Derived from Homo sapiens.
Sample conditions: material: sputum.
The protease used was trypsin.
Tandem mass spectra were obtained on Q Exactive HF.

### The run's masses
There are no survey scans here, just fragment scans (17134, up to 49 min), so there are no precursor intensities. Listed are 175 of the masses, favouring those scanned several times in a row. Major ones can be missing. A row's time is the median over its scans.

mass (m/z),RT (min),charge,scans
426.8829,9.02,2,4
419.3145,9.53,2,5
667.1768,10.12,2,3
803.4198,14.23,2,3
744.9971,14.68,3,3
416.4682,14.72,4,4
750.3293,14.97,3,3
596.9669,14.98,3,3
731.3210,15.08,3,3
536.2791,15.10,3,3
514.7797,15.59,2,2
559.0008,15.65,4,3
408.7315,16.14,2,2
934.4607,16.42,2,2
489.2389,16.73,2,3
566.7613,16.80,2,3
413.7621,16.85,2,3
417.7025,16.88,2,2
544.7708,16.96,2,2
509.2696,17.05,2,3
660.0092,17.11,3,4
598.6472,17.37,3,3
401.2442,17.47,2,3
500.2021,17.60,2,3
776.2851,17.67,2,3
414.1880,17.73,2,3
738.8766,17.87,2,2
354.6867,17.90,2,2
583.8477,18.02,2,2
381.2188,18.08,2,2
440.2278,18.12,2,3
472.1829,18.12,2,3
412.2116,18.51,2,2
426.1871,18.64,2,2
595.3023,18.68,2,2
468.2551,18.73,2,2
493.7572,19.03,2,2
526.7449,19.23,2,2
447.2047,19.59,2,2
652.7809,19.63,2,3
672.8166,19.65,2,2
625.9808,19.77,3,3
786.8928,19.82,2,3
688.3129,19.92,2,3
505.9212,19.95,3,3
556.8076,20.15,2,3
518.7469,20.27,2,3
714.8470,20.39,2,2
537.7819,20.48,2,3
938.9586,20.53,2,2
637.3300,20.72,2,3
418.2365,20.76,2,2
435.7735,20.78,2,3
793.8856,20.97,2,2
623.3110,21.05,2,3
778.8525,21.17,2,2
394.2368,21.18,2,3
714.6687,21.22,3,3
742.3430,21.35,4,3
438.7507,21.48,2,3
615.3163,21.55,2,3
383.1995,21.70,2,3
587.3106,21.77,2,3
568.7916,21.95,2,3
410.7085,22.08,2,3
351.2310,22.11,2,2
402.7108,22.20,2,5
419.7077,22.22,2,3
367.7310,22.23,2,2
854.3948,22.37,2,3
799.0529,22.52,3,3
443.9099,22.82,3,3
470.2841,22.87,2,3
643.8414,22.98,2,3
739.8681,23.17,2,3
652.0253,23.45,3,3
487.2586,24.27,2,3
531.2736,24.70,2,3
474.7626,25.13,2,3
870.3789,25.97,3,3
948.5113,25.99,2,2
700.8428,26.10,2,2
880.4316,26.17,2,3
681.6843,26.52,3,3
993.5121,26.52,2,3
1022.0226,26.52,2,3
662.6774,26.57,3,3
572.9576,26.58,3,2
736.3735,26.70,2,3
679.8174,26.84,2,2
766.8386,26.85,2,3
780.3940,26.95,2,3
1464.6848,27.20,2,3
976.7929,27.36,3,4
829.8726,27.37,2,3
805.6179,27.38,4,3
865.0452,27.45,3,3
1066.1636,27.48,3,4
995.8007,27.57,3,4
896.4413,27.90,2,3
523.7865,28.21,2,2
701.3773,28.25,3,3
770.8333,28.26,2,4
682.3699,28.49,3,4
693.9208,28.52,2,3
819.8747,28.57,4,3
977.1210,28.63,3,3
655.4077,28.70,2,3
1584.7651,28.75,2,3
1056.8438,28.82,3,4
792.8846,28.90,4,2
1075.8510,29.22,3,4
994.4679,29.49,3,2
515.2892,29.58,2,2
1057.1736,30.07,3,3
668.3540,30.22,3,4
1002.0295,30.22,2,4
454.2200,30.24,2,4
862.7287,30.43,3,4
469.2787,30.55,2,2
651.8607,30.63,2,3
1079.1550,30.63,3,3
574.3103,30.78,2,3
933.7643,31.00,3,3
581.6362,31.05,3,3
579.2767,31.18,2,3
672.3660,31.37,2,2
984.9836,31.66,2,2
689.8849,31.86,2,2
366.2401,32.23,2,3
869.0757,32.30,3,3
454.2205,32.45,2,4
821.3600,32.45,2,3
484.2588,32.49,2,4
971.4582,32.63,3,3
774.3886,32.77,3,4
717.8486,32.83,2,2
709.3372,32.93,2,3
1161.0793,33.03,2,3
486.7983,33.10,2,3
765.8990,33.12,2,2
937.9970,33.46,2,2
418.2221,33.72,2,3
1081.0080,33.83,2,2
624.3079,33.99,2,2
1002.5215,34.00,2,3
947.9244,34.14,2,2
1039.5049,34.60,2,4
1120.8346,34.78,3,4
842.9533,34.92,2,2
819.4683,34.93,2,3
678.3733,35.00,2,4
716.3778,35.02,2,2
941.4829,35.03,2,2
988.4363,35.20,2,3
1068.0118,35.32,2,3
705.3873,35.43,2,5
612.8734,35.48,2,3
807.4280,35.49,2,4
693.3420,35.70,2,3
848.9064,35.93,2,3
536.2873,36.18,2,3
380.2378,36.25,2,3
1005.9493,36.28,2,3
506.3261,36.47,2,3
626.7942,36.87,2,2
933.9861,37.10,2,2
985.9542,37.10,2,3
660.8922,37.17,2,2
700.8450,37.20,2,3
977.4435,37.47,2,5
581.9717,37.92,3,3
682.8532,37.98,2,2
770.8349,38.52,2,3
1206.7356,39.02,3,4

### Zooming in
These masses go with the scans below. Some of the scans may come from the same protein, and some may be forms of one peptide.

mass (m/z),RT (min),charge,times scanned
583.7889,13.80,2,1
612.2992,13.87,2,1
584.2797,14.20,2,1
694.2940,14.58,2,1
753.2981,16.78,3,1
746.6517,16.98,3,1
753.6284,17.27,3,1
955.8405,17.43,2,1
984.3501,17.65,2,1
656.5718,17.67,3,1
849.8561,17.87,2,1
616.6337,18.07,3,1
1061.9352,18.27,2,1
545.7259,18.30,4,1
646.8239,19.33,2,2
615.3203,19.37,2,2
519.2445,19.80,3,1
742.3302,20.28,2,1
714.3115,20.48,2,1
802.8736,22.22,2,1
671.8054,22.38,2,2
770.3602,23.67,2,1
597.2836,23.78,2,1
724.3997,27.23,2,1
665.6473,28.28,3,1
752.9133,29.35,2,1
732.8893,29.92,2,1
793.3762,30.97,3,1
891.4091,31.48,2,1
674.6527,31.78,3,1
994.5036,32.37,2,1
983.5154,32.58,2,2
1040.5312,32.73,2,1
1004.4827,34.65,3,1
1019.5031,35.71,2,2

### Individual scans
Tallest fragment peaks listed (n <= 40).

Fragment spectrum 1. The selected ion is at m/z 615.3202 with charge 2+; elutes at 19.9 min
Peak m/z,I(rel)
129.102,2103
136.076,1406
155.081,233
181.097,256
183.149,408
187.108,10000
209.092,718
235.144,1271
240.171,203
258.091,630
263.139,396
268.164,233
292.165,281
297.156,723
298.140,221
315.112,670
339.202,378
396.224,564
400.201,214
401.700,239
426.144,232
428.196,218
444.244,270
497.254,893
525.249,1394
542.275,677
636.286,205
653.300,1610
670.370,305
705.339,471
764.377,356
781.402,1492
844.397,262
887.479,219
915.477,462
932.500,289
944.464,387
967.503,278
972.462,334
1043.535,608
Ranked matches:
  VYKPC(cam)GPIQPA	secure, 99%
Protein: Mucin-5B (MUC5B, Q9HC84)
Fragment matches:
- Y immonium, 136.076
- int. GP, 155.081
- y2, 187.108
- a2, 235.144
- int. PC(cam), 258.091
- b2, 263.139
- int. GPI, 268.164
- int. YK, 292.165
- y3-H2O, 297.156
- y3-NH3, 298.140
- int. PC(cam)G, 315.112
- int. PIQ, 339.202
- int. GPIQ, 396.224
- b7^2+, 401.700
- int. C(cam)GPI, 428.196
- int. PC(cam)GPI, 525.249
- b6, 705.339
- a8, 887.479
- b8, 915.477
- y9, 967.503
- b9, 1043.535

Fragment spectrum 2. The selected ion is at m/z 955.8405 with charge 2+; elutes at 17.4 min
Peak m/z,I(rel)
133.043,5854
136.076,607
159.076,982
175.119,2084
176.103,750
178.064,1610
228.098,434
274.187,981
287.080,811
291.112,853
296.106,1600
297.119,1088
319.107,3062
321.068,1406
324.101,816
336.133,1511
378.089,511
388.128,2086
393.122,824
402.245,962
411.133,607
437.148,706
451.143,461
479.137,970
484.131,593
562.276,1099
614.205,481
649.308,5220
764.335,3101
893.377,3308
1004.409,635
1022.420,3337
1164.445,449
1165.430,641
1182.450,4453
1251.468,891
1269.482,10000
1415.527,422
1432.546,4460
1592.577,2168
Ranked matches:
  TGC(cam)C(cam)YSC(cam)EEDSC(cam)QVR	secure, 99%
Protein: Mucin-5B (MUC5B, Q9HC84)
Fragment matches:
- C(cam) immonium, 133.043
- Y immonium, 136.076
- b2, 159.076
- y1, 175.119
- y2, 274.187
- a3, 291.112
- int. C(cam)Y-CO, 296.106
- b3, 319.107
- int. C(cam)C(cam), 321.068
- int. C(cam)Y, 324.101
- int. GC(cam)C(cam), 378.089
- int. C(cam)YS-H2O, 393.122
- y3, 402.245
- int. C(cam)YS, 411.133
- a4, 451.143
- b4, 479.137
- int. C(cam)C(cam)Y, 484.131
- y4, 562.276
- y5, 649.308
- y6, 764.335
- y7, 893.377
- y8-H2O, 1004.409
- y8, 1022.420
- y9-H2O, 1164.445
- y9-NH3, 1165.430
- y9, 1182.450
- y10-H2O, 1251.468
- y10, 1269.482
- y11-NH3, 1415.527
- y11, 1432.546
- y12, 1592.577

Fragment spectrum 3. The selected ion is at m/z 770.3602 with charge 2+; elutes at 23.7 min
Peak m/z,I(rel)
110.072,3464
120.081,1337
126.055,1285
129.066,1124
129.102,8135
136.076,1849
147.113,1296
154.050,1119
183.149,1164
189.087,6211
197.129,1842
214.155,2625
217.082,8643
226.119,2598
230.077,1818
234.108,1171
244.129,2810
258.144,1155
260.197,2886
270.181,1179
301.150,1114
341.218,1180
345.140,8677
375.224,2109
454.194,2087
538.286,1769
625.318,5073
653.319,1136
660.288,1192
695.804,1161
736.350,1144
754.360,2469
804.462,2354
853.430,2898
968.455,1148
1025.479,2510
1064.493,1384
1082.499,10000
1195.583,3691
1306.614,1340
Ranked matches:
  SEQLGGDVESYDKI	secure, 99%
Protein: Mucin-5B (MUC5B, Q9HC84)
Fragment matches:
- Y immonium, 136.076
- a2, 189.087
- b2, 217.082
- int. GGD, 230.077
- int. DK, 244.129
- y2, 260.197
- b3, 345.140
- y3, 375.224
- y4, 538.286
- y5, 625.318
- y12-H2O^2+, 653.319
- b13-H2O^2+, 695.804
- y6-H2O, 736.350
- y6, 754.360
- y7, 853.430
- y8, 968.455
- y9, 1025.479
- y10-H2O, 1064.493
- y10, 1082.499
- y11, 1195.583
- y12-NH3, 1306.614

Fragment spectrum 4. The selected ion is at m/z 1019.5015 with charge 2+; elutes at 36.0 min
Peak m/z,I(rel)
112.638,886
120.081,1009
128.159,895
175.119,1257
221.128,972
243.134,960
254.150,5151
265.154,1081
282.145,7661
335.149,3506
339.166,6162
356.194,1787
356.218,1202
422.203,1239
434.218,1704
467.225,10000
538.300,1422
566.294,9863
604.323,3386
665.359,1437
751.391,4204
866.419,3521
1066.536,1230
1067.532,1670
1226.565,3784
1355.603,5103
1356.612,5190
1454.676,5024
Ranked matches:
  GELGQVVEC(cam)SLDFGLVC(cam)R	uncertain, 55%
  EGLGQVVEC(cam)SLDFGLVC(cam)R	outside chance, 35%
The peaks leave doubt about the order of one residue pair.
Protein: Mucin-5B (MUC5B, Q9HC84), if the peptide is right
Fragment matches, taking the likeliest candidate:
- F immonium, 120.081
- y1, 175.119
- int. EL, 243.134
- b3-H2O, 282.145
- y2, 335.149
- b4-H2O, 339.166
- y3, 434.218
- b5-H2O, 467.225
- b6-H2O, 566.294
- y5, 604.323
- b7-H2O, 665.359
- y6, 751.391
- y7, 866.419
- y9, 1066.536
- y10, 1226.565
- y11, 1355.603
- y11 iso1, 1356.612
- y12, 1454.676

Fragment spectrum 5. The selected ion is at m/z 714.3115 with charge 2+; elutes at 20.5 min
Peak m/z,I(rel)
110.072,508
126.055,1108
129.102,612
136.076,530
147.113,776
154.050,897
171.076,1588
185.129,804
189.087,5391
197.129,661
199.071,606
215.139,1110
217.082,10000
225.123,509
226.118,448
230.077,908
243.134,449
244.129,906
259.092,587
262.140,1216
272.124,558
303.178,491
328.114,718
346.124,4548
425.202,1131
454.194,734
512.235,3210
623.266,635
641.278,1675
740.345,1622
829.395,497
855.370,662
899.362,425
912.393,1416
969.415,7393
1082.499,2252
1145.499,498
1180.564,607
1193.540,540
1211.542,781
Ranked matches:
  SEQ(deam)LGGDVESYDK	secure, 99%
Protein: Mucin-5B (MUC5B, Q9HC84)
Fragment matches:
- y1-H2O, 129.102
- Y immonium, 136.076
- y1, 147.113
- a2, 189.087
- b2-H2O, 199.071
- int. Q(deam)L-CO, 215.139
- b2, 217.082
- int. GGD, 230.077
- int. Q(deam)L, 243.134
- y2-H2O, 244.129
- int. EQ(deam), 259.092
- y2, 262.140
- int. GDV, 272.124
- b3-H2O, 328.114
- b3, 346.124
- y3, 425.202
- y4, 512.235
- y5-H2O, 623.266
- y5, 641.278
- y6, 740.345
- y7, 855.370
- b9-NH3, 899.362
- y8, 912.393
- y9, 969.415
- y10, 1082.499
- y11-H2O, 1193.540
- y11, 1211.542

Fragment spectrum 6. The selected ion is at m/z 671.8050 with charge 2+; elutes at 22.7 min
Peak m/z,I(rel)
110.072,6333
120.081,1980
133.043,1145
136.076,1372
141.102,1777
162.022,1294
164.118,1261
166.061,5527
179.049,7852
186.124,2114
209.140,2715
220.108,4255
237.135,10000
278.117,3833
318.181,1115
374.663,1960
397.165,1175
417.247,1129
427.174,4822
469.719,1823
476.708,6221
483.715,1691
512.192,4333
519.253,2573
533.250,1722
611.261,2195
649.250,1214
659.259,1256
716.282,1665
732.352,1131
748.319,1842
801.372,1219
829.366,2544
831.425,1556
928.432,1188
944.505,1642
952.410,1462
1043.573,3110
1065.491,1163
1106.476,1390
Ranked matches:
  VHC(cam)DVHFGLVC(cam)	secure, 99%
Protein: Mucin-5B (MUC5B, Q9HC84)
Fragment matches:
- H immonium, 110.072
- F immonium, 120.081
- C(cam) immonium, 133.043
- y1, 179.049
- a2, 209.140
- b2, 237.135
- y2, 278.117
- int. FGL, 318.181
- b6^2+, 374.663
- b3, 397.165
- int. FGLV, 417.247
- b8^2+, 476.708
- b4, 512.192
- b9^2+, 533.250
- b5, 611.261
- y6, 732.352
- b6, 748.319
- y7, 831.425
- y8-H2O, 928.432
- b8, 952.410
- b9, 1065.491
- y9, 1106.476

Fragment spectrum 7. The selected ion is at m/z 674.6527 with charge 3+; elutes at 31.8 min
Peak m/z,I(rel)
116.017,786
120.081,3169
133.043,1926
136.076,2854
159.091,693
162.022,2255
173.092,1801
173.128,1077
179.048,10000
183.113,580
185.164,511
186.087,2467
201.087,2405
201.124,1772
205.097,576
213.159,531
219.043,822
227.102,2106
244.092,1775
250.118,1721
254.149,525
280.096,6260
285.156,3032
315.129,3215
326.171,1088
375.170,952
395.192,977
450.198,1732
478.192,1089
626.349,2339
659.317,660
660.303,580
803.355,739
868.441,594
Ranked matches:
  AENYPEVSIDQVGQVLTC(cam)	probable, 90%
Protein: Mucin-5B (MUC5B, Q9HC84)
Fragment matches:
- C(cam) immonium, 133.043
- Y immonium, 136.076
- a2, 173.092
- int. SI-CO, 173.128
- y1, 179.048
- int. SI-H2O, 183.113
- int. VL-CO, 185.164
- int. GQ, 186.087
- b2, 201.087
- int. SI, 201.124
- int. VL, 213.159
- int. PE, 227.102
- int. EN, 244.092
- y2, 280.096
- int. QVG, 285.156
- b3, 315.129
- int. PEV, 326.171
- y3-H2O, 375.170
- a4, 450.198
- b4, 478.192
- y6-H2O, 659.317
- y6-NH3, 660.303
- b7, 803.355

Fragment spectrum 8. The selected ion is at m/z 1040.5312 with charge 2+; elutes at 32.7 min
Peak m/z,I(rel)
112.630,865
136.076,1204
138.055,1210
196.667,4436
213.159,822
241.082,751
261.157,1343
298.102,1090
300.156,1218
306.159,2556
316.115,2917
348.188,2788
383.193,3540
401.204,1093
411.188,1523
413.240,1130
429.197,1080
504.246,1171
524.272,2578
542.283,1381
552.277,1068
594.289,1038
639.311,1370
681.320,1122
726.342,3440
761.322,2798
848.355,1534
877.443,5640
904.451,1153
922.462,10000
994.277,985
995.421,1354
Ranked matches:
  EEGLILFDQIPVSSGFSKN	secure, 99%
Protein: Mucin-5B (MUC5B, Q9HC84)
Fragment matches:
- b2-H2O, 241.082
- y2, 261.157
- b3-H2O, 298.102
- int. EGL, 300.156
- b3, 316.115
- y3, 348.188
- a4, 401.204
- b4-H2O, 411.188
- int. EGLI, 413.240
- b4, 429.197
- int. LFDQ, 504.246
- b5-H2O, 524.272
- b5, 542.283
- y5, 552.277
- y6, 639.311
- y7, 726.342
- y9-H2O, 904.451
- y9, 922.462

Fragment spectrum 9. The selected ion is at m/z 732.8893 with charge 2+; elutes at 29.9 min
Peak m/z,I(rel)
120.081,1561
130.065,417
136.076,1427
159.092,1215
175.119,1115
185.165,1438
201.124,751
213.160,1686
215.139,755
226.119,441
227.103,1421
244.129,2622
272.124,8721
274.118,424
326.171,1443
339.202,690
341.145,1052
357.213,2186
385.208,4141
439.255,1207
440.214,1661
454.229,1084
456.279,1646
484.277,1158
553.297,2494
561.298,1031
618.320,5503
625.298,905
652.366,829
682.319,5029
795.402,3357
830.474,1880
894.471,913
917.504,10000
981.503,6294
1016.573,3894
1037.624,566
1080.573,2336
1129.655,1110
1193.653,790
Ranked matches:
  N(deam)GVLVSVLGTTTM(ox)R	secure, 98%
Protein: Mucin-5B (MUC5B, Q9HC84)
Fragment matches:
- y1, 175.119
- int. VL-CO, 185.165
- int. VL, 213.160
- a3, 244.129
- b3, 272.124
- a4, 357.213
- b4, 385.208
- a5, 456.279
- b5, 484.277
- b6-H2O, 553.297
- y5-CH4SO, 561.298
- y6-CH4SO, 618.320
- y5, 625.298
- b7-H2O, 652.366
- y6, 682.319
- y7, 795.402
- y8-CH4SO, 830.474
- y8, 894.471
- y9-CH4SO, 917.504
- y9, 981.503
- y10-CH4SO, 1016.573
- y10, 1080.573
- y11-CH4SO, 1129.655
- y11, 1193.653

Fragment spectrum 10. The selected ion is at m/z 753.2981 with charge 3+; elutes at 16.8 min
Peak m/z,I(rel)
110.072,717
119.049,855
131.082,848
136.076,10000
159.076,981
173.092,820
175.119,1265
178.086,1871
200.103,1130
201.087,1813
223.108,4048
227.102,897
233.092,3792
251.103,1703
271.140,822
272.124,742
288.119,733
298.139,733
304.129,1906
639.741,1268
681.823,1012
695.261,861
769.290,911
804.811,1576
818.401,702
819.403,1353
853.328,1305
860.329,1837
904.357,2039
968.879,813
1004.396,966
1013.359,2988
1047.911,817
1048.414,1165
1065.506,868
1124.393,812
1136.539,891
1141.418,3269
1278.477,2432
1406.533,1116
Ranked matches:
  YSAEAQAMQHQC(cam)TC(cam)C(cam)QER	secure, 99%
Protein: Mucin-5B (MUC5B, Q9HC84)
Fragment matches:
- H immonium, 110.072
- int. SA-CO, 131.082
- Y immonium, 136.076
- int. SA, 159.076
- int. AE-CO, 173.092
- y1, 175.119
- int. AQ, 200.103
- int. AE, 201.087
- a2, 223.108
- b2-H2O, 233.092
- b2, 251.103
- int. AQA, 271.140
- int. AEA, 272.124
- y4-NH3^2+, 288.119
- b3-H2O, 304.129
- y9^2+, 639.741
- y10-NH3^2+, 695.261
- y11^2+, 769.290
- y12^2+, 804.811
- y6, 853.328
- y13-NH3^2+, 860.329
- y14^2+, 904.357
- y15^2+, 968.879
- y16^2+, 1004.396
- y7, 1013.359
- y17^2+, 1047.911
- y17^2+ iso1, 1048.414
- y8-NH3, 1124.393
- y8, 1141.418
- y9, 1278.477
- y10, 1406.533

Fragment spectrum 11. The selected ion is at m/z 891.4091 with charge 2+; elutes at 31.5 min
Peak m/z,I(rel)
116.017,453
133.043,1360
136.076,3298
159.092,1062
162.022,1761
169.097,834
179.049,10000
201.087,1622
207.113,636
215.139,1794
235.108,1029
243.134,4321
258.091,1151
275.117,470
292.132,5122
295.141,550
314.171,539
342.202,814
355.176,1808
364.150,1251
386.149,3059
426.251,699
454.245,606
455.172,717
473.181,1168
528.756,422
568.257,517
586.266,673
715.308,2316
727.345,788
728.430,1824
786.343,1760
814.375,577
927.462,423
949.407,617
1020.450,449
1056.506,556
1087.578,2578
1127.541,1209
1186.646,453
Ranked matches:
  LEVPC(cam)QSLEAYAELC(cam)	secure, 99%
Protein: Mucin-5B (MUC5B, Q9HC84)
Fragment matches:
- C(cam) immonium, 133.043
- Y immonium, 136.076
- y1, 179.049
- int. EA, 201.087
- int. AY-CO, 207.113
- a2, 215.139
- int. AY, 235.108
- b2, 243.134
- int. PC(cam), 258.091
- y2, 292.132
- int. LEA, 314.171
- b3, 342.202
- int. EAY, 364.150
- int. PC(cam)Q, 386.149
- int. PC(cam)QS, 473.181
- int. PC(cam)QSL, 586.266
- int. PC(cam)QSLE, 715.308
- b6, 727.345
- b7, 814.375
- b8, 927.462
- b9, 1056.506
- b10, 1127.541

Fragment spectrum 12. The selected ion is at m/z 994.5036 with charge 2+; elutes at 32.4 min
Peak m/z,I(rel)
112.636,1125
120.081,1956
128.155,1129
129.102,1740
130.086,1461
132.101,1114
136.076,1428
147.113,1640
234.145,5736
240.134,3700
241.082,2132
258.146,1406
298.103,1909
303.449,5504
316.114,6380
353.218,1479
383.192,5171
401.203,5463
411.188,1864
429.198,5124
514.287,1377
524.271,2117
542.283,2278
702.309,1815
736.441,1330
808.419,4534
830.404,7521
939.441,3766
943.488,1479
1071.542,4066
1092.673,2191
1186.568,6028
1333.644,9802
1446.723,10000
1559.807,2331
Relative to scan 8, the neutral mass is about 92.06 Da lighter. The peaks in common include scan 8's b3, b4 and b5.
Ranked matches:
  EEGLILFDQIPVSSGFSK, carrying a sodium ion in place of a proton (+21.982 Da) at an undetermined site	probable, 90%
Protein: Mucin-5B (MUC5B, Q9HC84)
Fragment matches:
- F immonium, 120.081
- y1-H2O, 129.102
- y1-NH3, 130.086
- y1, 147.113
- y2, 234.145
- b2-H2O, 241.082
- b3-H2O, 298.103
- b3, 316.114
- a4, 401.203
- b4-H2O, 411.188
- b4, 429.198
- a5, 514.287
- b5-H2O, 524.271
- b5, 542.283
- y8, 808.419
- b8, 939.441
- y11, 1186.568
- y12, 1333.644
- y13, 1446.723
- y14, 1559.807

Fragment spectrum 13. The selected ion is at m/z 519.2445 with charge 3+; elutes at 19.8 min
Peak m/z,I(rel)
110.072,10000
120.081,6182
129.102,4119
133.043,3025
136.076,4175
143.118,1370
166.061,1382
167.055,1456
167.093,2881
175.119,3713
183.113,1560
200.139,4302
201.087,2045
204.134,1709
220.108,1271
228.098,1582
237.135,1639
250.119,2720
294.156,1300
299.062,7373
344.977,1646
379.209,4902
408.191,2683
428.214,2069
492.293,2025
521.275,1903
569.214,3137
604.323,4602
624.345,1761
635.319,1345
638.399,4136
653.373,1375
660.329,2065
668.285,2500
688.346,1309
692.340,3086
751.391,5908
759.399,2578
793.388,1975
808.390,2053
Ranked matches:
  (cam)-VHC(cam)DVHFGLVC(cam)R	uncertain, 45%
  VHC(cam)D(cam)VHFGLVC(cam)R	outside chance, 15%
  VH(cam)C(cam)DVHFGLVC(cam)R	outside chance, 10%
Too few site-determining ions to place the modification firmly.
Protein: Mucin-5B (MUC5B, Q9HC84), if the peptide is right
Fragment matches, taking the likeliest candidate:
- H immonium, 110.072
- F immonium, 120.081
- a1, 129.102
- C(cam) immonium, 133.043
- y1, 175.119
- b2, 294.156
- b4, 569.214
- y5, 604.323
- b5, 668.285
- y6, 751.391

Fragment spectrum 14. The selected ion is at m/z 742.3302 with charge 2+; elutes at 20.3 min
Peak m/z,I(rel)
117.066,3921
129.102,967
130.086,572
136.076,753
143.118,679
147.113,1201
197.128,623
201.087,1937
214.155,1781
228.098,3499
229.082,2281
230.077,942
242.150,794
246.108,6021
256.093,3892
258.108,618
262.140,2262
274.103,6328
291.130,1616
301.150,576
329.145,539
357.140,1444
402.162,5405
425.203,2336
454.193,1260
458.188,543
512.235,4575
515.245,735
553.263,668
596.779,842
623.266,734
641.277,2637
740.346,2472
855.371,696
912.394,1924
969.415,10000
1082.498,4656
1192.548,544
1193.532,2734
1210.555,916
Relative to scan 5, this peptide measures about 56.04 Da heavier. Recurring here: that scan's y3, y4, y5, y6, y7, y8, y9 and y10. Moved by the same mass: scan 5's b3 to 402.162.
Ranked matches:
  (cam)-SEQLGGDVESYDK	favoured, 75%
Protein: Mucin-5B (MUC5B, Q9HC84), if the peptide is right
Fragment matches:
- a1, 117.066
- y1-H2O, 129.102
- y1-NH3, 130.086
- Y immonium, 136.076
- y1, 147.113
- int. QL-CO, 214.155
- int. GGD, 230.077
- int. QL, 242.150
- a2, 246.108
- b2-H2O, 256.093
- int. EQ, 258.108
- y2, 262.140
- b2, 274.103
- int. GGDV, 329.145
- b3, 402.162
- y3, 425.203
- y4, 512.235
- b4, 515.245
- y11-H2O^2+, 596.779
- y5-H2O, 623.266
- y5, 641.277
- y6, 740.346
- y7, 855.371
- y8, 912.394
- y9, 969.415
- y10, 1082.498
- y11-H2O, 1192.548
- y11-NH3, 1193.532
- y11, 1210.555

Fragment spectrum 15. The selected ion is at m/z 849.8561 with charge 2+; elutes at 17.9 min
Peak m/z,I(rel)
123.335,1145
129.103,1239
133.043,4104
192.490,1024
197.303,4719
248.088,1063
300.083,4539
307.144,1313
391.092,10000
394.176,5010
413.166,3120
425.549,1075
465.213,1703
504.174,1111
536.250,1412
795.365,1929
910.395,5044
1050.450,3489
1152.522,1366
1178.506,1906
Ranked matches:
  DDC(cam)LQ(deam)RDGTTAASC(cam)K	probable, 90%
Protein: Mucin-5B (MUC5B, Q9HC84)
Fragment matches:
- y1-H2O, 129.103
- C(cam) immonium, 133.043
- y2, 307.144
- b3, 391.092
- y3, 394.176
- y4, 465.213
- b4, 504.174
- y5, 536.250
- y8, 795.365
- y9, 910.395
- y11-NH3, 1178.506

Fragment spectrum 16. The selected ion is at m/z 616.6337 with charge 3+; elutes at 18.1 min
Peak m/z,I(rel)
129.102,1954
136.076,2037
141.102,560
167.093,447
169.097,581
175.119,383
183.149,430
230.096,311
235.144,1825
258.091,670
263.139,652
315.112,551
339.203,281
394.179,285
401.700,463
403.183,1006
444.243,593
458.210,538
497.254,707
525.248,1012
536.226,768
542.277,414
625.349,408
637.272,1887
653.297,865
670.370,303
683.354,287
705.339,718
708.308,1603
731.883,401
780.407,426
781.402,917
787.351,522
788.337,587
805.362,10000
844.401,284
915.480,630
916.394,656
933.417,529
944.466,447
Compared with scan 1, this peptide measures about 618.25 Da heavier. The peaks in common include that scan's b2, b6, b7^2+ and b8. Moved by the same mass: that scan's y2 to 805.362 (y7 here).
Ranked matches:
  VYKPC(cam)GPIQPATC(cam)NSR	secure, 99%
Protein: Mucin-5B (MUC5B, Q9HC84)
Fragment matches:
- Y immonium, 136.076
- int. PA-CO, 141.102
- int. PA, 169.097
- y1, 175.119
- int. PC(cam)-CO, 230.096
- a2, 235.144
- int. PC(cam), 258.091
- b2, 263.139
- int. PC(cam)G, 315.112
- int. PIQ, 339.203
- y7-H2O^2+, 394.179
- b7^2+, 401.700
- y7^2+, 403.183
- y8-H2O^2+, 458.210
- int. PC(cam)GPI, 525.248
- y4, 536.226
- y5, 637.272
- b6, 705.339
- y6, 708.308
- y7-H2O, 787.351
- y7-NH3, 788.337
- y7, 805.362
- b8, 915.480
- y8-NH3, 916.394
- y8, 933.417

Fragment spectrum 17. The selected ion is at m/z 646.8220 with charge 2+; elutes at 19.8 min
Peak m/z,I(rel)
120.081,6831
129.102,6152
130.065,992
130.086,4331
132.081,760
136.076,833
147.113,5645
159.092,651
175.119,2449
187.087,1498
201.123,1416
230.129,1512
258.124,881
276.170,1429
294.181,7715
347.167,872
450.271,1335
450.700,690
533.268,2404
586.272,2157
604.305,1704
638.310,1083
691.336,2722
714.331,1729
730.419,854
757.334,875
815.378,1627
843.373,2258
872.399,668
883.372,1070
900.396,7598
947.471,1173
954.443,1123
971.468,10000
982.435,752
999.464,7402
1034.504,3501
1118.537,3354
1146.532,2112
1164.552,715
Ranked matches:
  RNWEQEGVFK	secure, 99%
Protein: Mucin-5B (MUC5B, Q9HC84)
Fragment matches:
- F immonium, 120.081
- y1-H2O, 129.102
- y1-NH3, 130.086
- y1, 147.113
- W immonium, 159.092
- y2-H2O, 276.170
- y2, 294.181
- y4, 450.271
- b7^2+, 450.700
- b4, 586.272
- prec-NH3^2+, 638.310
- b5, 714.331
- a6, 815.378
- b6, 843.373
- a7, 872.399
- b7-NH3, 883.372
- b7, 900.396
- a8, 971.468
- b8-NH3, 982.435
- b8, 999.464
- a9, 1118.537
- b9, 1146.532

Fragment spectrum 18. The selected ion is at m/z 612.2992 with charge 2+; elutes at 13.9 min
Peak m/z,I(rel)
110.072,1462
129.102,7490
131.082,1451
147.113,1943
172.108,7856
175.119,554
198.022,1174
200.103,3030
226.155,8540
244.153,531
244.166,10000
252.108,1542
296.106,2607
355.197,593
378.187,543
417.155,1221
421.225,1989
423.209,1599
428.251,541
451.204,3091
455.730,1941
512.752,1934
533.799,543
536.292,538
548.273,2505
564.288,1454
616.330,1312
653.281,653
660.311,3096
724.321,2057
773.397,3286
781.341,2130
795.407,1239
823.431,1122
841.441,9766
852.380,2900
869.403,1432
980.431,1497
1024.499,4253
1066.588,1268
Ranked matches:
  (cam)-AAGGHLC(cam)QQPK	probable, 85%
Protein: Mucin-5B (MUC5B, Q9HC84)
Fragment matches:
- H immonium, 110.072
- y1-H2O, 129.102
- y1, 147.113
- a2, 172.108
- b2, 200.103
- y2-H2O, 226.155
- y2, 244.166
- int. GGH, 252.108
- y3-NH3, 355.197
- int. C(cam)QQ, 417.155
- a5, 423.209
- b5, 451.204
- y7^2+, 455.730
- y9^2+, 512.752
- a6, 536.292
- y10^2+, 548.273
- b6, 564.288
- y5, 660.311
- b7, 724.321
- y6, 773.397
- b8, 852.380
- b9, 980.431
- y9, 1024.499

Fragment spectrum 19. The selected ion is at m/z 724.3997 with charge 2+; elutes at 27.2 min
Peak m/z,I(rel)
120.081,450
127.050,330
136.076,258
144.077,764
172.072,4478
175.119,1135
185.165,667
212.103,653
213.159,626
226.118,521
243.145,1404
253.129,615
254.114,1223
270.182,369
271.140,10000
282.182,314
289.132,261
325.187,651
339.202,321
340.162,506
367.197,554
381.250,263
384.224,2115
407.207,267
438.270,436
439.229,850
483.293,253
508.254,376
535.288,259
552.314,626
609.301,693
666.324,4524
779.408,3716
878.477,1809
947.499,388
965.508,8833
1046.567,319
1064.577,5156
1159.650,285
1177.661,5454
Ranked matches:
  NGVLVSVLGTTTMR	secure, 99%
Protein: Mucin-5B (MUC5B, Q9HC84)
Fragment matches:
- a2, 144.077
- b2, 172.072
- y1, 175.119
- int. VL-CO, 185.165
- int. VL, 213.159
- a3, 243.145
- b3-H2O, 253.129
- b3-NH3, 254.114
- int. GVL, 270.182
- b3, 271.140
- y2-NH3, 289.132
- b4-NH3, 367.197
- b4, 384.224
- y3, 407.207
- b5, 483.293
- y4, 508.254
- b6-H2O, 552.314
- y5, 609.301
- y6, 666.324
- y7, 779.408
- y8, 878.477
- y9-H2O, 947.499
- y9, 965.508
- y10-H2O, 1046.567
- y10, 1064.577
- y11-H2O, 1159.650
- y11, 1177.661

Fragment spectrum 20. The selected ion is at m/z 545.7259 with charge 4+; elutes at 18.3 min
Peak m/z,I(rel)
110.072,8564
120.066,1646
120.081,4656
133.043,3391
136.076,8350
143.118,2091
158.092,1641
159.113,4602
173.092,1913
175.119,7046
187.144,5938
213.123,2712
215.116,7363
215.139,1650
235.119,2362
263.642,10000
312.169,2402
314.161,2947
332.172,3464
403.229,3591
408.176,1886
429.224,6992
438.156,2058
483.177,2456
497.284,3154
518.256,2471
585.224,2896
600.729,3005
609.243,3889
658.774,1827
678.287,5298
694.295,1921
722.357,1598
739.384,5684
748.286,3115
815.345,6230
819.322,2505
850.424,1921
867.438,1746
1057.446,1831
Ranked matches:
  (cam)-AGC(cam)HFYAVC(cam)NQHC(cam)DIDR	favoured, 65%
  AGC(cam)H(cam)FYAVC(cam)NQHC(cam)DIDR	outside chance, 5%
Too few site-determining ions to place the modification firmly.
Protein: Mucin-5B (MUC5B, Q9HC84), if the peptide is right
Fragment matches, taking the likeliest candidate:
- H immonium, 110.072
- F immonium, 120.081
- C(cam) immonium, 133.043
- Y immonium, 136.076
- a2, 158.092
- y1, 175.119
- y3, 403.229
- y6^2+, 408.176
- b4, 483.177
- y4, 518.256
- y9-NH3^2+, 600.729
- y9^2+, 609.243
- y10^2+, 658.774
- y5, 678.287
- y11^2+, 694.295
- y6, 815.345
- y8, 1057.446

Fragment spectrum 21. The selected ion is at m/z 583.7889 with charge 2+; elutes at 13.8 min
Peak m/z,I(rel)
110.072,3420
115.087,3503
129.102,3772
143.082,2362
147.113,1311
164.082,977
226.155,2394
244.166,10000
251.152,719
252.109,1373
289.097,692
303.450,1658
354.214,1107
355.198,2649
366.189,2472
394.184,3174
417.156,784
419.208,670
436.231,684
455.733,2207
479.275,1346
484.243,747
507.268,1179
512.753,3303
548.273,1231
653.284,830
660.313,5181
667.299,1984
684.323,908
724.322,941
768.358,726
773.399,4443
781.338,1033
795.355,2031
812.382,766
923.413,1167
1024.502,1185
Against scan 18, the neutral mass is about 57.02 Da lighter. The peaks in common include scan 18's y1, y2, y5, y6, y7^2+, y9, y9^2+ and y10^2+. Shifted by that mass: scan 18's b2 to 143.082, b5 to 394.184, b6 to 507.268, b7 to 667.299, b8 to 795.355.
Ranked matches:
  AAGGHLC(cam)QQPK	secure, 99%
Protein: Mucin-5B (MUC5B, Q9HC84)
Fragment matches:
- H immonium, 110.072
- a2, 115.087
- y1-H2O, 129.102
- b2, 143.082
- y1, 147.113
- y2-H2O, 226.155
- y2, 244.166
- int. HL, 251.152
- int. GGH, 252.109
- int. C(cam)Q, 289.097
- y3-H2O, 354.214
- y3-NH3, 355.198
- a5, 366.189
- b5, 394.184
- int. C(cam)QQ, 417.156
- y7^2+, 455.733
- a6, 479.275
- y8^2+, 484.243
- b6, 507.268
- y9^2+, 512.753
- y10^2+, 548.273
- y5, 660.313
- b7, 667.299
- y6, 773.399
- b8, 795.355
- b9, 923.413
- y9, 1024.502

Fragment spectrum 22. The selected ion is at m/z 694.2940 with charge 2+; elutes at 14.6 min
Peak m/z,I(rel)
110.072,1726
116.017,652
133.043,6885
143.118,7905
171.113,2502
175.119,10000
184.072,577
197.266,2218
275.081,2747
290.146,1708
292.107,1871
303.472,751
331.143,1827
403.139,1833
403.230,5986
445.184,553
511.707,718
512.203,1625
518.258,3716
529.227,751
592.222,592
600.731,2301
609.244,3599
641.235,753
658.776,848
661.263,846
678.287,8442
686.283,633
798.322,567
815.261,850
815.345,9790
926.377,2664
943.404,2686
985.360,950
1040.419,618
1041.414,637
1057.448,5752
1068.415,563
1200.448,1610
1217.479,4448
Ranked matches:
  AVC(cam)NQHC(cam)DIDR	secure, 99%
Protein: Mucin-5B (MUC5B, Q9HC84)
Fragment matches:
- H immonium, 110.072
- C(cam) immonium, 133.043
- a2, 143.118
- b2, 171.113
- y1, 175.119
- int. C(cam)N, 275.081
- y2, 290.146
- b3, 331.143
- int. C(cam)NQ, 403.139
- y3, 403.230
- b4, 445.184
- y4, 518.258
- y8^2+, 529.227
- y9-NH3^2+, 600.731
- y9^2+, 609.244
- y10^2+, 658.776
- y5-NH3, 661.263
- y5, 678.287
- y6-NH3, 798.322
- y6, 815.345
- y7-NH3, 926.377
- y7, 943.404
- b8, 985.360
- y8-NH3, 1040.419
- y8-NH3 iso1, 1041.414
- y8, 1057.448
- y9-NH3, 1200.448
- y9, 1217.479

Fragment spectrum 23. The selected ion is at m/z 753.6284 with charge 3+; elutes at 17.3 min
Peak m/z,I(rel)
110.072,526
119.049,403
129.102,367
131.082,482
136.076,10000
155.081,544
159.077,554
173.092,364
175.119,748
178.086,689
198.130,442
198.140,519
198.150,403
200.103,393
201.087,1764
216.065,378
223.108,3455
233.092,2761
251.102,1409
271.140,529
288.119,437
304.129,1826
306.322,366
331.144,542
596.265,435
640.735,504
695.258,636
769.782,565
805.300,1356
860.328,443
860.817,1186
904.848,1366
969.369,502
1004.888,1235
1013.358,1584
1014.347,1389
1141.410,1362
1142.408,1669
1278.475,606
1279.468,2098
Against scan 10, this peptide measures about 0.99 Da heavier. Shared peaks include that scan's b2, y1, y7, y8 and y9. Moved by the same mass, divided by the ion's charge: that scan's y11^2+ to 769.782, y12^2+ to 805.300, y14^2+ to 904.848, y15^2+ to 969.369, y16^2+ to 1004.888.
Ranked matches:
  YSAEAQAMQ(deam)HQC(cam)TC(cam)C(cam)QER	uncertain, 50%
  YSAEAQAMQHQ(deam)C(cam)TC(cam)C(cam)QER	outside chance, 30%
  YSAEAQAMQHQC(cam)TC(cam)C(cam)Q(deam)ER	outside chance, 10%
Too few site-determining ions to place the modification firmly.
Protein: Mucin-5B (MUC5B, Q9HC84)
Fragment matches, taking the likeliest candidate:
- H immonium, 110.072
- int. SA-CO, 131.082
- Y immonium, 136.076
- int. SA, 159.077
- int. AE-CO, 173.092
- y1, 175.119
- int. AQ, 200.103
- int. AE, 201.087
- a2, 223.108
- b2-H2O, 233.092
- b2, 251.102
- int. AQA, 271.140
- y4-NH3^2+, 288.119
- b3-H2O, 304.129
- int. QAM, 331.144
- b12-NH3^2+, 695.258
- y11^2+, 769.782
- y12^2+, 805.300
- y13-H2O^2+, 860.328
- y13-NH3^2+, 860.817
- y14^2+, 904.848
- y15^2+, 969.369
- y16^2+, 1004.888
- y7, 1013.358
- y8, 1141.410
- y8 iso1, 1142.408
- y9, 1278.475

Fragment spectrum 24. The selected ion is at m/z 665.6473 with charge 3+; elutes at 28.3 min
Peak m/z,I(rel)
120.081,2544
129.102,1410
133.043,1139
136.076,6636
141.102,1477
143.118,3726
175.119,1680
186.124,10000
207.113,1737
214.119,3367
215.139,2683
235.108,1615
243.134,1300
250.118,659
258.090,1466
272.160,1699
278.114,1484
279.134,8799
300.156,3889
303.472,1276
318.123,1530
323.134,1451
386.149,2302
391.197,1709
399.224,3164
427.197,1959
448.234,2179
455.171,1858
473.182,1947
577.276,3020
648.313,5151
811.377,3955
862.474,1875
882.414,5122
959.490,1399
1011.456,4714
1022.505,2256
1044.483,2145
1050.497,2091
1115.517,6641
Ranked matches:
  (cam)-LEVPC(cam)QSLEAYAELC(cam)R	favoured, 65%
  LE(cam)VPC(cam)QSLEAYAELC(cam)R	outside chance, 5%
Too few site-determining ions to place the modification firmly.
Protein: Mucin-5B (MUC5B, Q9HC84), if the peptide is right
Fragment matches, taking the likeliest candidate:
- C(cam) immonium, 133.043
- Y immonium, 136.076
- a1, 143.118
- y1, 175.119
- int. AY-CO, 207.113
- int. LE-CO, 215.139
- int. AY, 235.108
- int. LE, 243.134
- int. PC(cam), 258.090
- a2, 272.160
- b2, 300.156
- y2-NH3, 318.123
- int. PC(cam)Q, 386.149
- b3, 399.224
- y3, 448.234
- int. PC(cam)QS, 473.182
- y4, 577.276
- y5, 648.313
- y6, 811.377
- y7, 882.414
- y8, 1011.456

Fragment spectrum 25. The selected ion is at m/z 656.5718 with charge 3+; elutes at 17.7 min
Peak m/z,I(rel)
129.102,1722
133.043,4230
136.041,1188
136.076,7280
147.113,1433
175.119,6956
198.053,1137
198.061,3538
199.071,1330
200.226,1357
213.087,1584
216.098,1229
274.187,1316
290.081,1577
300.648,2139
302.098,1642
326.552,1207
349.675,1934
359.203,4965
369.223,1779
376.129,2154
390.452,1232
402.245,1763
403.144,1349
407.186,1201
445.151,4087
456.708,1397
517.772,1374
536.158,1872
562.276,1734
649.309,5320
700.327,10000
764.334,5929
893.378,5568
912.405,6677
Relative to scan 2, this peptide measures about 57.03 Da heavier. Shared peaks include scan 2's y1, y2, y3, y4, y5, y6 and y7. Shifted by that mass: scan 2's b2 to 216.098, b3 to 376.129, b4 to 536.158.
Ranked matches:
  (cam)-TGC(cam)C(cam)YSC(cam)EEDSC(cam)QVR	favoured, 70%
Protein: Mucin-5B (MUC5B, Q9HC84), if the peptide is right
Fragment matches:
- C(cam) immonium, 133.043
- Y immonium, 136.076
- y1, 175.119
- b2, 216.098
- y2, 274.187
- int. C(cam)E, 290.081
- b3, 376.129
- y3, 402.245
- b4, 536.158
- y4, 562.276
- y5, 649.309
- y6, 764.334
- y7, 893.378

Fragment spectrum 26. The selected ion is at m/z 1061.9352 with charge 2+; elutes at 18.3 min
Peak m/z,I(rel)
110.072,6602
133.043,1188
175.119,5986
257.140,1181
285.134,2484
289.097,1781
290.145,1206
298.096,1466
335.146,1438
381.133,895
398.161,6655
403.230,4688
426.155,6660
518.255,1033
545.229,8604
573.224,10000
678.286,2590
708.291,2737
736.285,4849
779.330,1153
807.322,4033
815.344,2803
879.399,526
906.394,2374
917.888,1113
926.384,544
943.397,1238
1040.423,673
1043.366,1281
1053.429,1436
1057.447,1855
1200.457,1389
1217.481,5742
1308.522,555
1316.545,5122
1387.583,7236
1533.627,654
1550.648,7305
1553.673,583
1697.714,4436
Compared with scan 22, the neutral mass is about 735.28 Da heavier. Recurring here: that scan's y2, y3, y4, y5, y6, y7, y8 and y9. Shifted by that mass: scan 22's b2 to 906.394 (b8 here).
Ranked matches:
  AGC(cam)HFYAVC(cam)NQHC(cam)DIDR	secure, 99%
Protein: Mucin-5B (MUC5B, Q9HC84)
Fragment matches:
- H immonium, 110.072
- C(cam) immonium, 133.043
- y1, 175.119
- int. HF-CO, 257.140
- int. HF, 285.134
- b3, 289.097
- y2, 290.145
- int. C(cam)H, 298.096
- a4, 398.161
- y3, 403.230
- b4, 426.155
- y4, 518.255
- a5, 545.229
- b5, 573.224
- y5, 678.286
- a6, 708.291
- b6, 736.285
- a7, 779.330
- b7, 807.322
- y6, 815.344
- b8, 906.394
- y14^2+, 917.888
- y7-NH3, 926.384
- y7, 943.397
- y8-NH3, 1040.423
- prec-NH3^2+, 1053.429
- y8, 1057.447
- y9-NH3, 1200.457
- y9, 1217.481
- b11, 1308.522
- y10, 1316.545
- y11, 1387.583
- y12-NH3, 1533.627
- y12, 1550.648
- y13, 1697.714

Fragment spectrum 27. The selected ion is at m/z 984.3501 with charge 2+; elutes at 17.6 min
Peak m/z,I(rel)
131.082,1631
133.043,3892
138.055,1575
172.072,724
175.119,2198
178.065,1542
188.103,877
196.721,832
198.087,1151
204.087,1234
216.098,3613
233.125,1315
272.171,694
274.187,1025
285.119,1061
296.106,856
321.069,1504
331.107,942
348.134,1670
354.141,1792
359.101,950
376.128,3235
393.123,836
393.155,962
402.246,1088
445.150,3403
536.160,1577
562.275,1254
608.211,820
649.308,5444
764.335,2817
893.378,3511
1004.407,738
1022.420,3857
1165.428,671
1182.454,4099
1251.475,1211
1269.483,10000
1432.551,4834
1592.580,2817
Against scan 2, this peptide measures about 57.02 Da heavier. Shared peaks include scan 2's y5, y6, y7, y8, y9, y10, y11 and y12. Shifted by that mass: scan 2's b2 to 216.098, b3 to 376.128, b4 to 536.160.
Ranked matches:
  (cam)-TGC(cam)C(cam)YSC(cam)EEDSC(cam)QVR	favoured, 70%
Protein: Mucin-5B (MUC5B, Q9HC84), if the peptide is right
Fragment matches:
- a1, 131.082
- C(cam) immonium, 133.043
- y1, 175.119
- a2, 188.103
- b2-H2O, 198.087
- b2, 216.098
- y2, 274.187
- int. C(cam)C(cam), 321.069
- a3, 348.134
- b3, 376.128
- y3, 402.246
- b4, 536.160
- y4, 562.275
- y5, 649.308
- y6, 764.335
- y7, 893.378
- y8-H2O, 1004.407
- y8, 1022.420
- y9-NH3, 1165.428
- y9, 1182.454
- y10-H2O, 1251.475
- y10, 1269.483
- y11, 1432.551
- y12, 1592.580

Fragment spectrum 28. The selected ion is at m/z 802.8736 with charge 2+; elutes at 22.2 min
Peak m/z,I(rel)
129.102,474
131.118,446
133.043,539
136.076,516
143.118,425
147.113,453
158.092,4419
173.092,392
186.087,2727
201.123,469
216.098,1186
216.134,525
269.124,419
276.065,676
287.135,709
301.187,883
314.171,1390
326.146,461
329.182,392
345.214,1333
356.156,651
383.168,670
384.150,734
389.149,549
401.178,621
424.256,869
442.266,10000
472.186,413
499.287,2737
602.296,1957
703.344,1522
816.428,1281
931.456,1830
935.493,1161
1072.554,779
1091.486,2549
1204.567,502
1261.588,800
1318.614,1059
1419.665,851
Ranked matches:
  (cam)-GATGGLC(cam)DLTC(cam)PPTK	uncertain, 55%
Protein: Mucin-5B (MUC5B, Q9HC84), if the peptide is right
Fragment matches:
- y1-H2O, 129.102
- C(cam) immonium, 133.043
- y1, 147.113
- a2, 158.092
- int. AT, 173.092
- b2, 186.087
- int. TGG, 216.098
- b3-H2O, 269.124
- int. C(cam)D, 276.065
- b3, 287.135
- b4-H2O, 326.146
- int. TGGL, 329.182
- y3, 345.214
- b5-H2O, 383.168
- int. LC(cam)D, 389.149
- b5, 401.178
- y4-H2O, 424.256
- y4, 442.266
- y5, 602.296
- y6, 703.344
- y7, 816.428
- y8, 931.456
- y9, 1091.486
- y10, 1204.567
- y11, 1261.588
- y12, 1318.614
- y13, 1419.665

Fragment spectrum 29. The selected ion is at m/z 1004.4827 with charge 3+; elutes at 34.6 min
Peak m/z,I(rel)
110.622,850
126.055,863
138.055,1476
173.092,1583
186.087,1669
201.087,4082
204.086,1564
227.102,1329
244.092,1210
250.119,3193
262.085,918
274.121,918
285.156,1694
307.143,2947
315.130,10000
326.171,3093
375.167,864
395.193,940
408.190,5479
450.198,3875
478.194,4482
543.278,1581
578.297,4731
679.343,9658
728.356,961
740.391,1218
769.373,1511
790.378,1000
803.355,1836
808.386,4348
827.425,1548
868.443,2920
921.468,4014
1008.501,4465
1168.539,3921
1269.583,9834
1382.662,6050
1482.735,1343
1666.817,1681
Compared with scan 7, this peptide measures about 989.49 Da heavier. The peaks in common include that scan's b2, b3, b4 and b7. Shifted by that mass: that scan's y1 to 1168.539 (y10 here), y2 to 1269.583 (y11 here).
Ranked matches:
  AENYPEVSIDQVGQVLTC(cam)SLETGLTC(cam)K	secure, 99%
Protein: Mucin-5B (MUC5B, Q9HC84)
Fragment matches:
- a2, 173.092
- int. GQ, 186.087
- b2, 201.087
- int. PE, 227.102
- int. EN, 244.092
- int. TC(cam), 262.085
- int. QVG, 285.156
- y2, 307.143
- b3, 315.130
- int. PEV, 326.171
- int. NYP, 375.167
- y3, 408.190
- a4, 450.198
- b4, 478.194
- y5, 578.297
- y6, 679.343
- y7-H2O, 790.378
- b7, 803.355
- y7, 808.386
- y8, 921.468
- y9, 1008.501
- y10, 1168.539
- y11, 1269.583
- y12, 1382.662
- y15, 1666.817

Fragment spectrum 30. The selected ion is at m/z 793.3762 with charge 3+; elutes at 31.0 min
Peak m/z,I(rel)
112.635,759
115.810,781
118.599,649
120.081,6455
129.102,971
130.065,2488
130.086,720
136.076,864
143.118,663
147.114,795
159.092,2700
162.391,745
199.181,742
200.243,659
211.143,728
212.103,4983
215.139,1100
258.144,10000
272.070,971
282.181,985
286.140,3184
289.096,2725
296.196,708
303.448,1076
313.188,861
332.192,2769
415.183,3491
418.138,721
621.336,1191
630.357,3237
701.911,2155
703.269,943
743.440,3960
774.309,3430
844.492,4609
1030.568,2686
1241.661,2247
Ranked matches:
  (cam)-DIEC(cam)QAESFPNWTLAQVGQK	favoured, 65%
  D(cam)IEC(cam)QAESFPNWTLAQVGQK	outside chance, 5%
Too few site-determining ions to place the modification firmly.
Protein: Mucin-5B (MUC5B, Q9HC84), if the peptide is right
Fragment matches, taking the likeliest candidate:
- F immonium, 120.081
- y1-H2O, 129.102
- y1-NH3, 130.086
- y1, 147.114
- W immonium, 159.092
- int. PN, 212.103
- int. TL, 215.139
- a2, 258.144
- b2, 286.140
- int. C(cam)Q, 289.096
- int. LAQ, 313.188
- y3, 332.192
- b3, 415.183
- int. EC(cam)Q, 418.138
- y11^2+, 621.336
- y6, 630.357
- b5, 703.269
- y7, 743.440
- b6, 774.309
- y8, 844.492
- y9, 1030.568
- y11, 1241.661

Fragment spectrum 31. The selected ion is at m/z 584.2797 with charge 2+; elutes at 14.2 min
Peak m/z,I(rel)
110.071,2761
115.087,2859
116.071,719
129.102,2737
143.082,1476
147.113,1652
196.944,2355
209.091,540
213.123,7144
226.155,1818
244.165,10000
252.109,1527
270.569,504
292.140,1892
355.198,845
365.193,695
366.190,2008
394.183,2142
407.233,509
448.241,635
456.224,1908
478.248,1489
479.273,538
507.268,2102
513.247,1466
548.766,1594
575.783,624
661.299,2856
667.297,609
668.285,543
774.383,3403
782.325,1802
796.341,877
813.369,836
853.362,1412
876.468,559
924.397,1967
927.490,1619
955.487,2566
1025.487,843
Against scan 21, the neutral mass is about 0.98 Da heavier. Recurring here: that scan's b2, b5, b6, b7, y1 and y2. Moved by the same mass, divided by the ion's charge: scan 21's b8 to 796.341, b9 to 924.397, y5 to 661.299, y6 to 774.383, y7^2+ to 456.224.
Ranked matches:
  AAGGHLC(cam)Q(deam)QPK	probable, 90%
  AAGGHLC(cam)QQ(deam)PK	outside chance, 10%
Too few site-determining ions to place the modification firmly.
Protein: Mucin-5B (MUC5B, Q9HC84)
Fragment matches, taking the likeliest candidate:
- H immonium, 110.071
- a2, 115.087
- y1-H2O, 129.102
- b2, 143.082
- y1, 147.113
- y2-H2O, 226.155
- y2, 244.165
- int. GGH, 252.109
- y3-NH3, 355.198
- int. GGHL, 365.193
- a5, 366.190
- b5, 394.183
- y7^2+, 456.224
- a6, 479.273
- b6, 507.268
- y9^2+, 513.247
- y10^2+, 548.766
- y5, 661.299
- b7, 667.297
- y6, 774.383
- b8, 796.341
- b9, 924.397
- y9, 1025.487

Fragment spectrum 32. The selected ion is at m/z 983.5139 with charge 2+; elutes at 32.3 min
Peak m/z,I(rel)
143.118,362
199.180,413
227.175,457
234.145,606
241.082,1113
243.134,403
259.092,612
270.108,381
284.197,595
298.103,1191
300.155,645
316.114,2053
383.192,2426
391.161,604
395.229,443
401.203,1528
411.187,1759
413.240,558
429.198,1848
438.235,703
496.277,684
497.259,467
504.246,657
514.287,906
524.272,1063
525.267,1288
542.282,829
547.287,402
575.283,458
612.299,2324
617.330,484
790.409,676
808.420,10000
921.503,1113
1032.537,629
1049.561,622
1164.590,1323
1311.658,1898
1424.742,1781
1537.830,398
Compared with scan 12, this peptide measures about 21.98 Da lighter. The peaks in common include scan 12's b3, b4, b5, y2 and y8. Shifted by that mass: scan 12's y11 to 1164.590, y12 to 1311.658, y13 to 1424.742, y14 to 1537.830.
Ranked matches:
  EEGLILFDQIPVSSGFSK	secure, 99%
Protein: Mucin-5B (MUC5B, Q9HC84)
Fragment matches:
- int. LI-CO, 199.180
- int. LI, 227.175
- y2, 234.145
- b2-H2O, 241.082
- b2, 259.092
- int. GLI, 284.197
- b3-H2O, 298.103
- int. EGL, 300.155
- b3, 316.114
- int. FDQ, 391.161
- a4, 401.203
- b4-H2O, 411.187
- int. EGLI, 413.240
- b4, 429.198
- y4, 438.235
- int. LFDQ, 504.246
- a5, 514.287
- b5-H2O, 524.272
- y5, 525.267
- b5, 542.282
- int. PVSSGF, 575.283
- y6, 612.299
- y8-H2O, 790.409
- y8, 808.420
- y9, 921.503
- y10-NH3, 1032.537
- y10, 1049.561
- y11, 1164.590
- y12, 1311.658
- y13, 1424.742
- y14, 1537.830

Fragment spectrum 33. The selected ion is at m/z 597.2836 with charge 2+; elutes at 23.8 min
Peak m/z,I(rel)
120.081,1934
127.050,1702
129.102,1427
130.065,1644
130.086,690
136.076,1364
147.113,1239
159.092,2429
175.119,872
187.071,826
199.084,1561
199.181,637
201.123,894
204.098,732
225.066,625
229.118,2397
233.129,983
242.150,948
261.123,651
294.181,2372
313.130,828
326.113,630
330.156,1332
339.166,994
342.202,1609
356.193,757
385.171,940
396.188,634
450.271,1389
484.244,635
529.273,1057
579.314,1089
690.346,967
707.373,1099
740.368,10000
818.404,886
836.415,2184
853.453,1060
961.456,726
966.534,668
Relative to scan 17, this peptide measures about 99.08 Da lighter. The peaks in common include scan 17's y1, y2 and y4.
Ranked matches:
  (cam)-NWEQEGVFK	favoured, 70%
Protein: Mucin-5B (MUC5B, Q9HC84), if the peptide is right
Fragment matches:
- F immonium, 120.081
- y1-H2O, 129.102
- y1-NH3, 130.086
- y1, 147.113
- W immonium, 159.092
- y2, 294.181
- a2, 330.156
- y4, 450.271
- y5, 579.314
- y6-NH3, 690.346
- y6, 707.373
- y7-H2O, 818.404
- y7, 836.415

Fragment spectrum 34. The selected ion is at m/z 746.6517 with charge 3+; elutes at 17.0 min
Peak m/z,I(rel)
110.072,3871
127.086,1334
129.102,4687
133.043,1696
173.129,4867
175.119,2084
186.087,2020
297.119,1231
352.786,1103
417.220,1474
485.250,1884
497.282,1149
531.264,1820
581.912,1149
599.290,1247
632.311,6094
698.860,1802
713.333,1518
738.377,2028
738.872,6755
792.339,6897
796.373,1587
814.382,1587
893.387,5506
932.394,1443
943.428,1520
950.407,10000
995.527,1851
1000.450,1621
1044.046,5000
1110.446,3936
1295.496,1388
Ranked matches:
  SLFHNNTEGQC(cam)GTC(cam)TNNQR	secure, 99%
Protein: Mucin-5B (MUC5B, Q9HC84)
Fragment matches:
- H immonium, 110.072
- C(cam) immonium, 133.043
- a2, 173.129
- y1, 175.119
- int. GQ, 186.087
- y3, 417.220
- b4, 485.250
- y4, 531.264
- b5, 599.290
- y5, 632.311
- b6, 713.333
- y6, 792.339
- b7-H2O, 796.373
- b7, 814.382
- y7, 893.387
- y8-H2O, 932.394
- b8, 943.428
- y8, 950.407
- b9, 1000.450
- y9, 1110.446

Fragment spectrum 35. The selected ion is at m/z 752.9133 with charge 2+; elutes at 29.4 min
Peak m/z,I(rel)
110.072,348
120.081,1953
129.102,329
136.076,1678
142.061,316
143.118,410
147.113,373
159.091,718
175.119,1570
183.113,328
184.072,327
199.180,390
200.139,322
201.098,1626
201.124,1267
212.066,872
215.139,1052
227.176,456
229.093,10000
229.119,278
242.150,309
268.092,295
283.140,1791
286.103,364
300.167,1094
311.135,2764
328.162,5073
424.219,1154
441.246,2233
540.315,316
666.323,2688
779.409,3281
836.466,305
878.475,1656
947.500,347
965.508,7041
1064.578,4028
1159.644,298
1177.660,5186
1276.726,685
Ranked matches:
  (cam)-NGVLVSVLGTTTMR	uncertain, 50%
Protein: Mucin-5B (MUC5B, Q9HC84), if the peptide is right
Fragment matches:
- y1, 175.119
- a2, 201.098
- b2-NH3, 212.066
- b2, 229.093
- a3, 300.167
- b3-NH3, 311.135
- b3, 328.162
- b4-NH3, 424.219
- b4, 441.246
- b5, 540.315
- y6, 666.323
- y7, 779.409
- y8, 878.475
- y9-H2O, 947.500
- y9, 965.508
- y10, 1064.578
- y11-H2O, 1159.644
- y11, 1177.660
- y12, 1276.726

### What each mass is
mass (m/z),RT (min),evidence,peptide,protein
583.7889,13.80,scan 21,AAGGHLC(cam)QQPK,MUC5B
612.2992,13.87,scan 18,(cam)-AAGGHLC(cam)QQPK,MUC5B
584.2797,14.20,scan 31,AAGGHLC(cam)Q(deam)QPK (site uncertain),MUC5B
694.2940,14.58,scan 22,AVC(cam)NQHC(cam)DIDR,MUC5B
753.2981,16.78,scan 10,YSAEAQAMQHQC(cam)TC(cam)C(cam)QER,MUC5B
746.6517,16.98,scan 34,SLFHNNTEGQC(cam)GTC(cam)TNNQR,MUC5B
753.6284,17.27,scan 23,YSAEAQAMQ(deam)HQC(cam)TC(cam)C(cam)QER (site uncertain),MUC5B
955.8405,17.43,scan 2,TGC(cam)C(cam)YSC(cam)EEDSC(cam)QVR,MUC5B
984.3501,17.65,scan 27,(cam)-TGC(cam)C(cam)YSC(cam)EEDSC(cam)QVR (uncertain),"MUC5B, if the peptide is right"
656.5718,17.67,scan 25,(cam)-TGC(cam)C(cam)YSC(cam)EEDSC(cam)QVR (uncertain),"MUC5B, if the peptide is right"
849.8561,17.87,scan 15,DDC(cam)LQ(deam)RDGTTAASC(cam)K,MUC5B
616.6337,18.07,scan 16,VYKPC(cam)GPIQPATC(cam)NSR,MUC5B
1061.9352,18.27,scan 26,AGC(cam)HFYAVC(cam)NQHC(cam)DIDR,MUC5B
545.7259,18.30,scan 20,(cam)-AGC(cam)HFYAVC(cam)NQHC(cam)DIDR (uncertain),"MUC5B, if the peptide is right"
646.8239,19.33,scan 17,RNWEQEGVFK,MUC5B
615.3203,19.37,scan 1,VYKPC(cam)GPIQPA,MUC5B
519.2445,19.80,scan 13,(cam)-VHC(cam)DVHFGLVC(cam)R (only a guess),"MUC5B, if the peptide is right"
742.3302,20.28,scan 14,(cam)-SEQLGGDVESYDK (uncertain),"MUC5B, if the peptide is right"
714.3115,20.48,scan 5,SEQ(deam)LGGDVESYDK,MUC5B
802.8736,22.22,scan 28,(cam)-GATGGLC(cam)DLTC(cam)PPTK (uncertain),"MUC5B, if the peptide is right"
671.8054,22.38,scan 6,VHC(cam)DVHFGLVC(cam),MUC5B
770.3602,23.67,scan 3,SEQLGGDVESYDKI,MUC5B
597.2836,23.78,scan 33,(cam)-NWEQEGVFK (uncertain),"MUC5B, if the peptide is right"
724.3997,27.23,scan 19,NGVLVSVLGTTTMR,MUC5B
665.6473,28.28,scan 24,(cam)-LEVPC(cam)QSLEAYAELC(cam)R (uncertain),"MUC5B, if the peptide is right"
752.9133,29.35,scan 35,(cam)-NGVLVSVLGTTTMR (only a guess),"MUC5B, if the peptide is right"
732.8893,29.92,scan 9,N(deam)GVLVSVLGTTTM(ox)R,MUC5B
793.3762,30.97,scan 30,(cam)-DIEC(cam)QAESFPNWTLAQVGQK (uncertain),"MUC5B, if the peptide is right"
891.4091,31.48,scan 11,LEVPC(cam)QSLEAYAELC(cam),MUC5B
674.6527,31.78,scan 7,AENYPEVSIDQVGQVLTC(cam),MUC5B
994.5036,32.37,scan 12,"EEGLILFDQIPVSSGFSK and a sodium ion in place of a proton (+21.982 Da), position not fixed by the fragments",MUC5B
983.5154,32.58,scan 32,EEGLILFDQIPVSSGFSK,MUC5B
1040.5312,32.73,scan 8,EEGLILFDQIPVSSGFSKN,MUC5B
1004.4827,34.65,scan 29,AENYPEVSIDQVGQVLTC(cam)SLETGLTC(cam)K,MUC5B
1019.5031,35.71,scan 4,GELGQVVEC(cam)SLDFGLVC(cam)R (uncertain),"MUC5B, if the peptide is right"

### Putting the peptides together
- Scans 1, 2, 3, 5, 6, 7, 8, 9, 10, 11, 12, 15, 16, 17, 18, 19, 21, 22, 23, 26, 29, 31, 32 and 34: 19 peptides of Mucin-5B (MUC5B, Q9HC84). These scans cover residues 1520-1533, 1535-1545, 1566-1586, 1832-1858, 4965-4981, 5156-5187, 5211-5244, 5324-5338, 5364-5379, 5647-5661 and 5691-5708 of its 5762 residues. Scans 4, 13, 14, 20, 24, 25, 27, 28, 30, 33 and 35 may belong here too.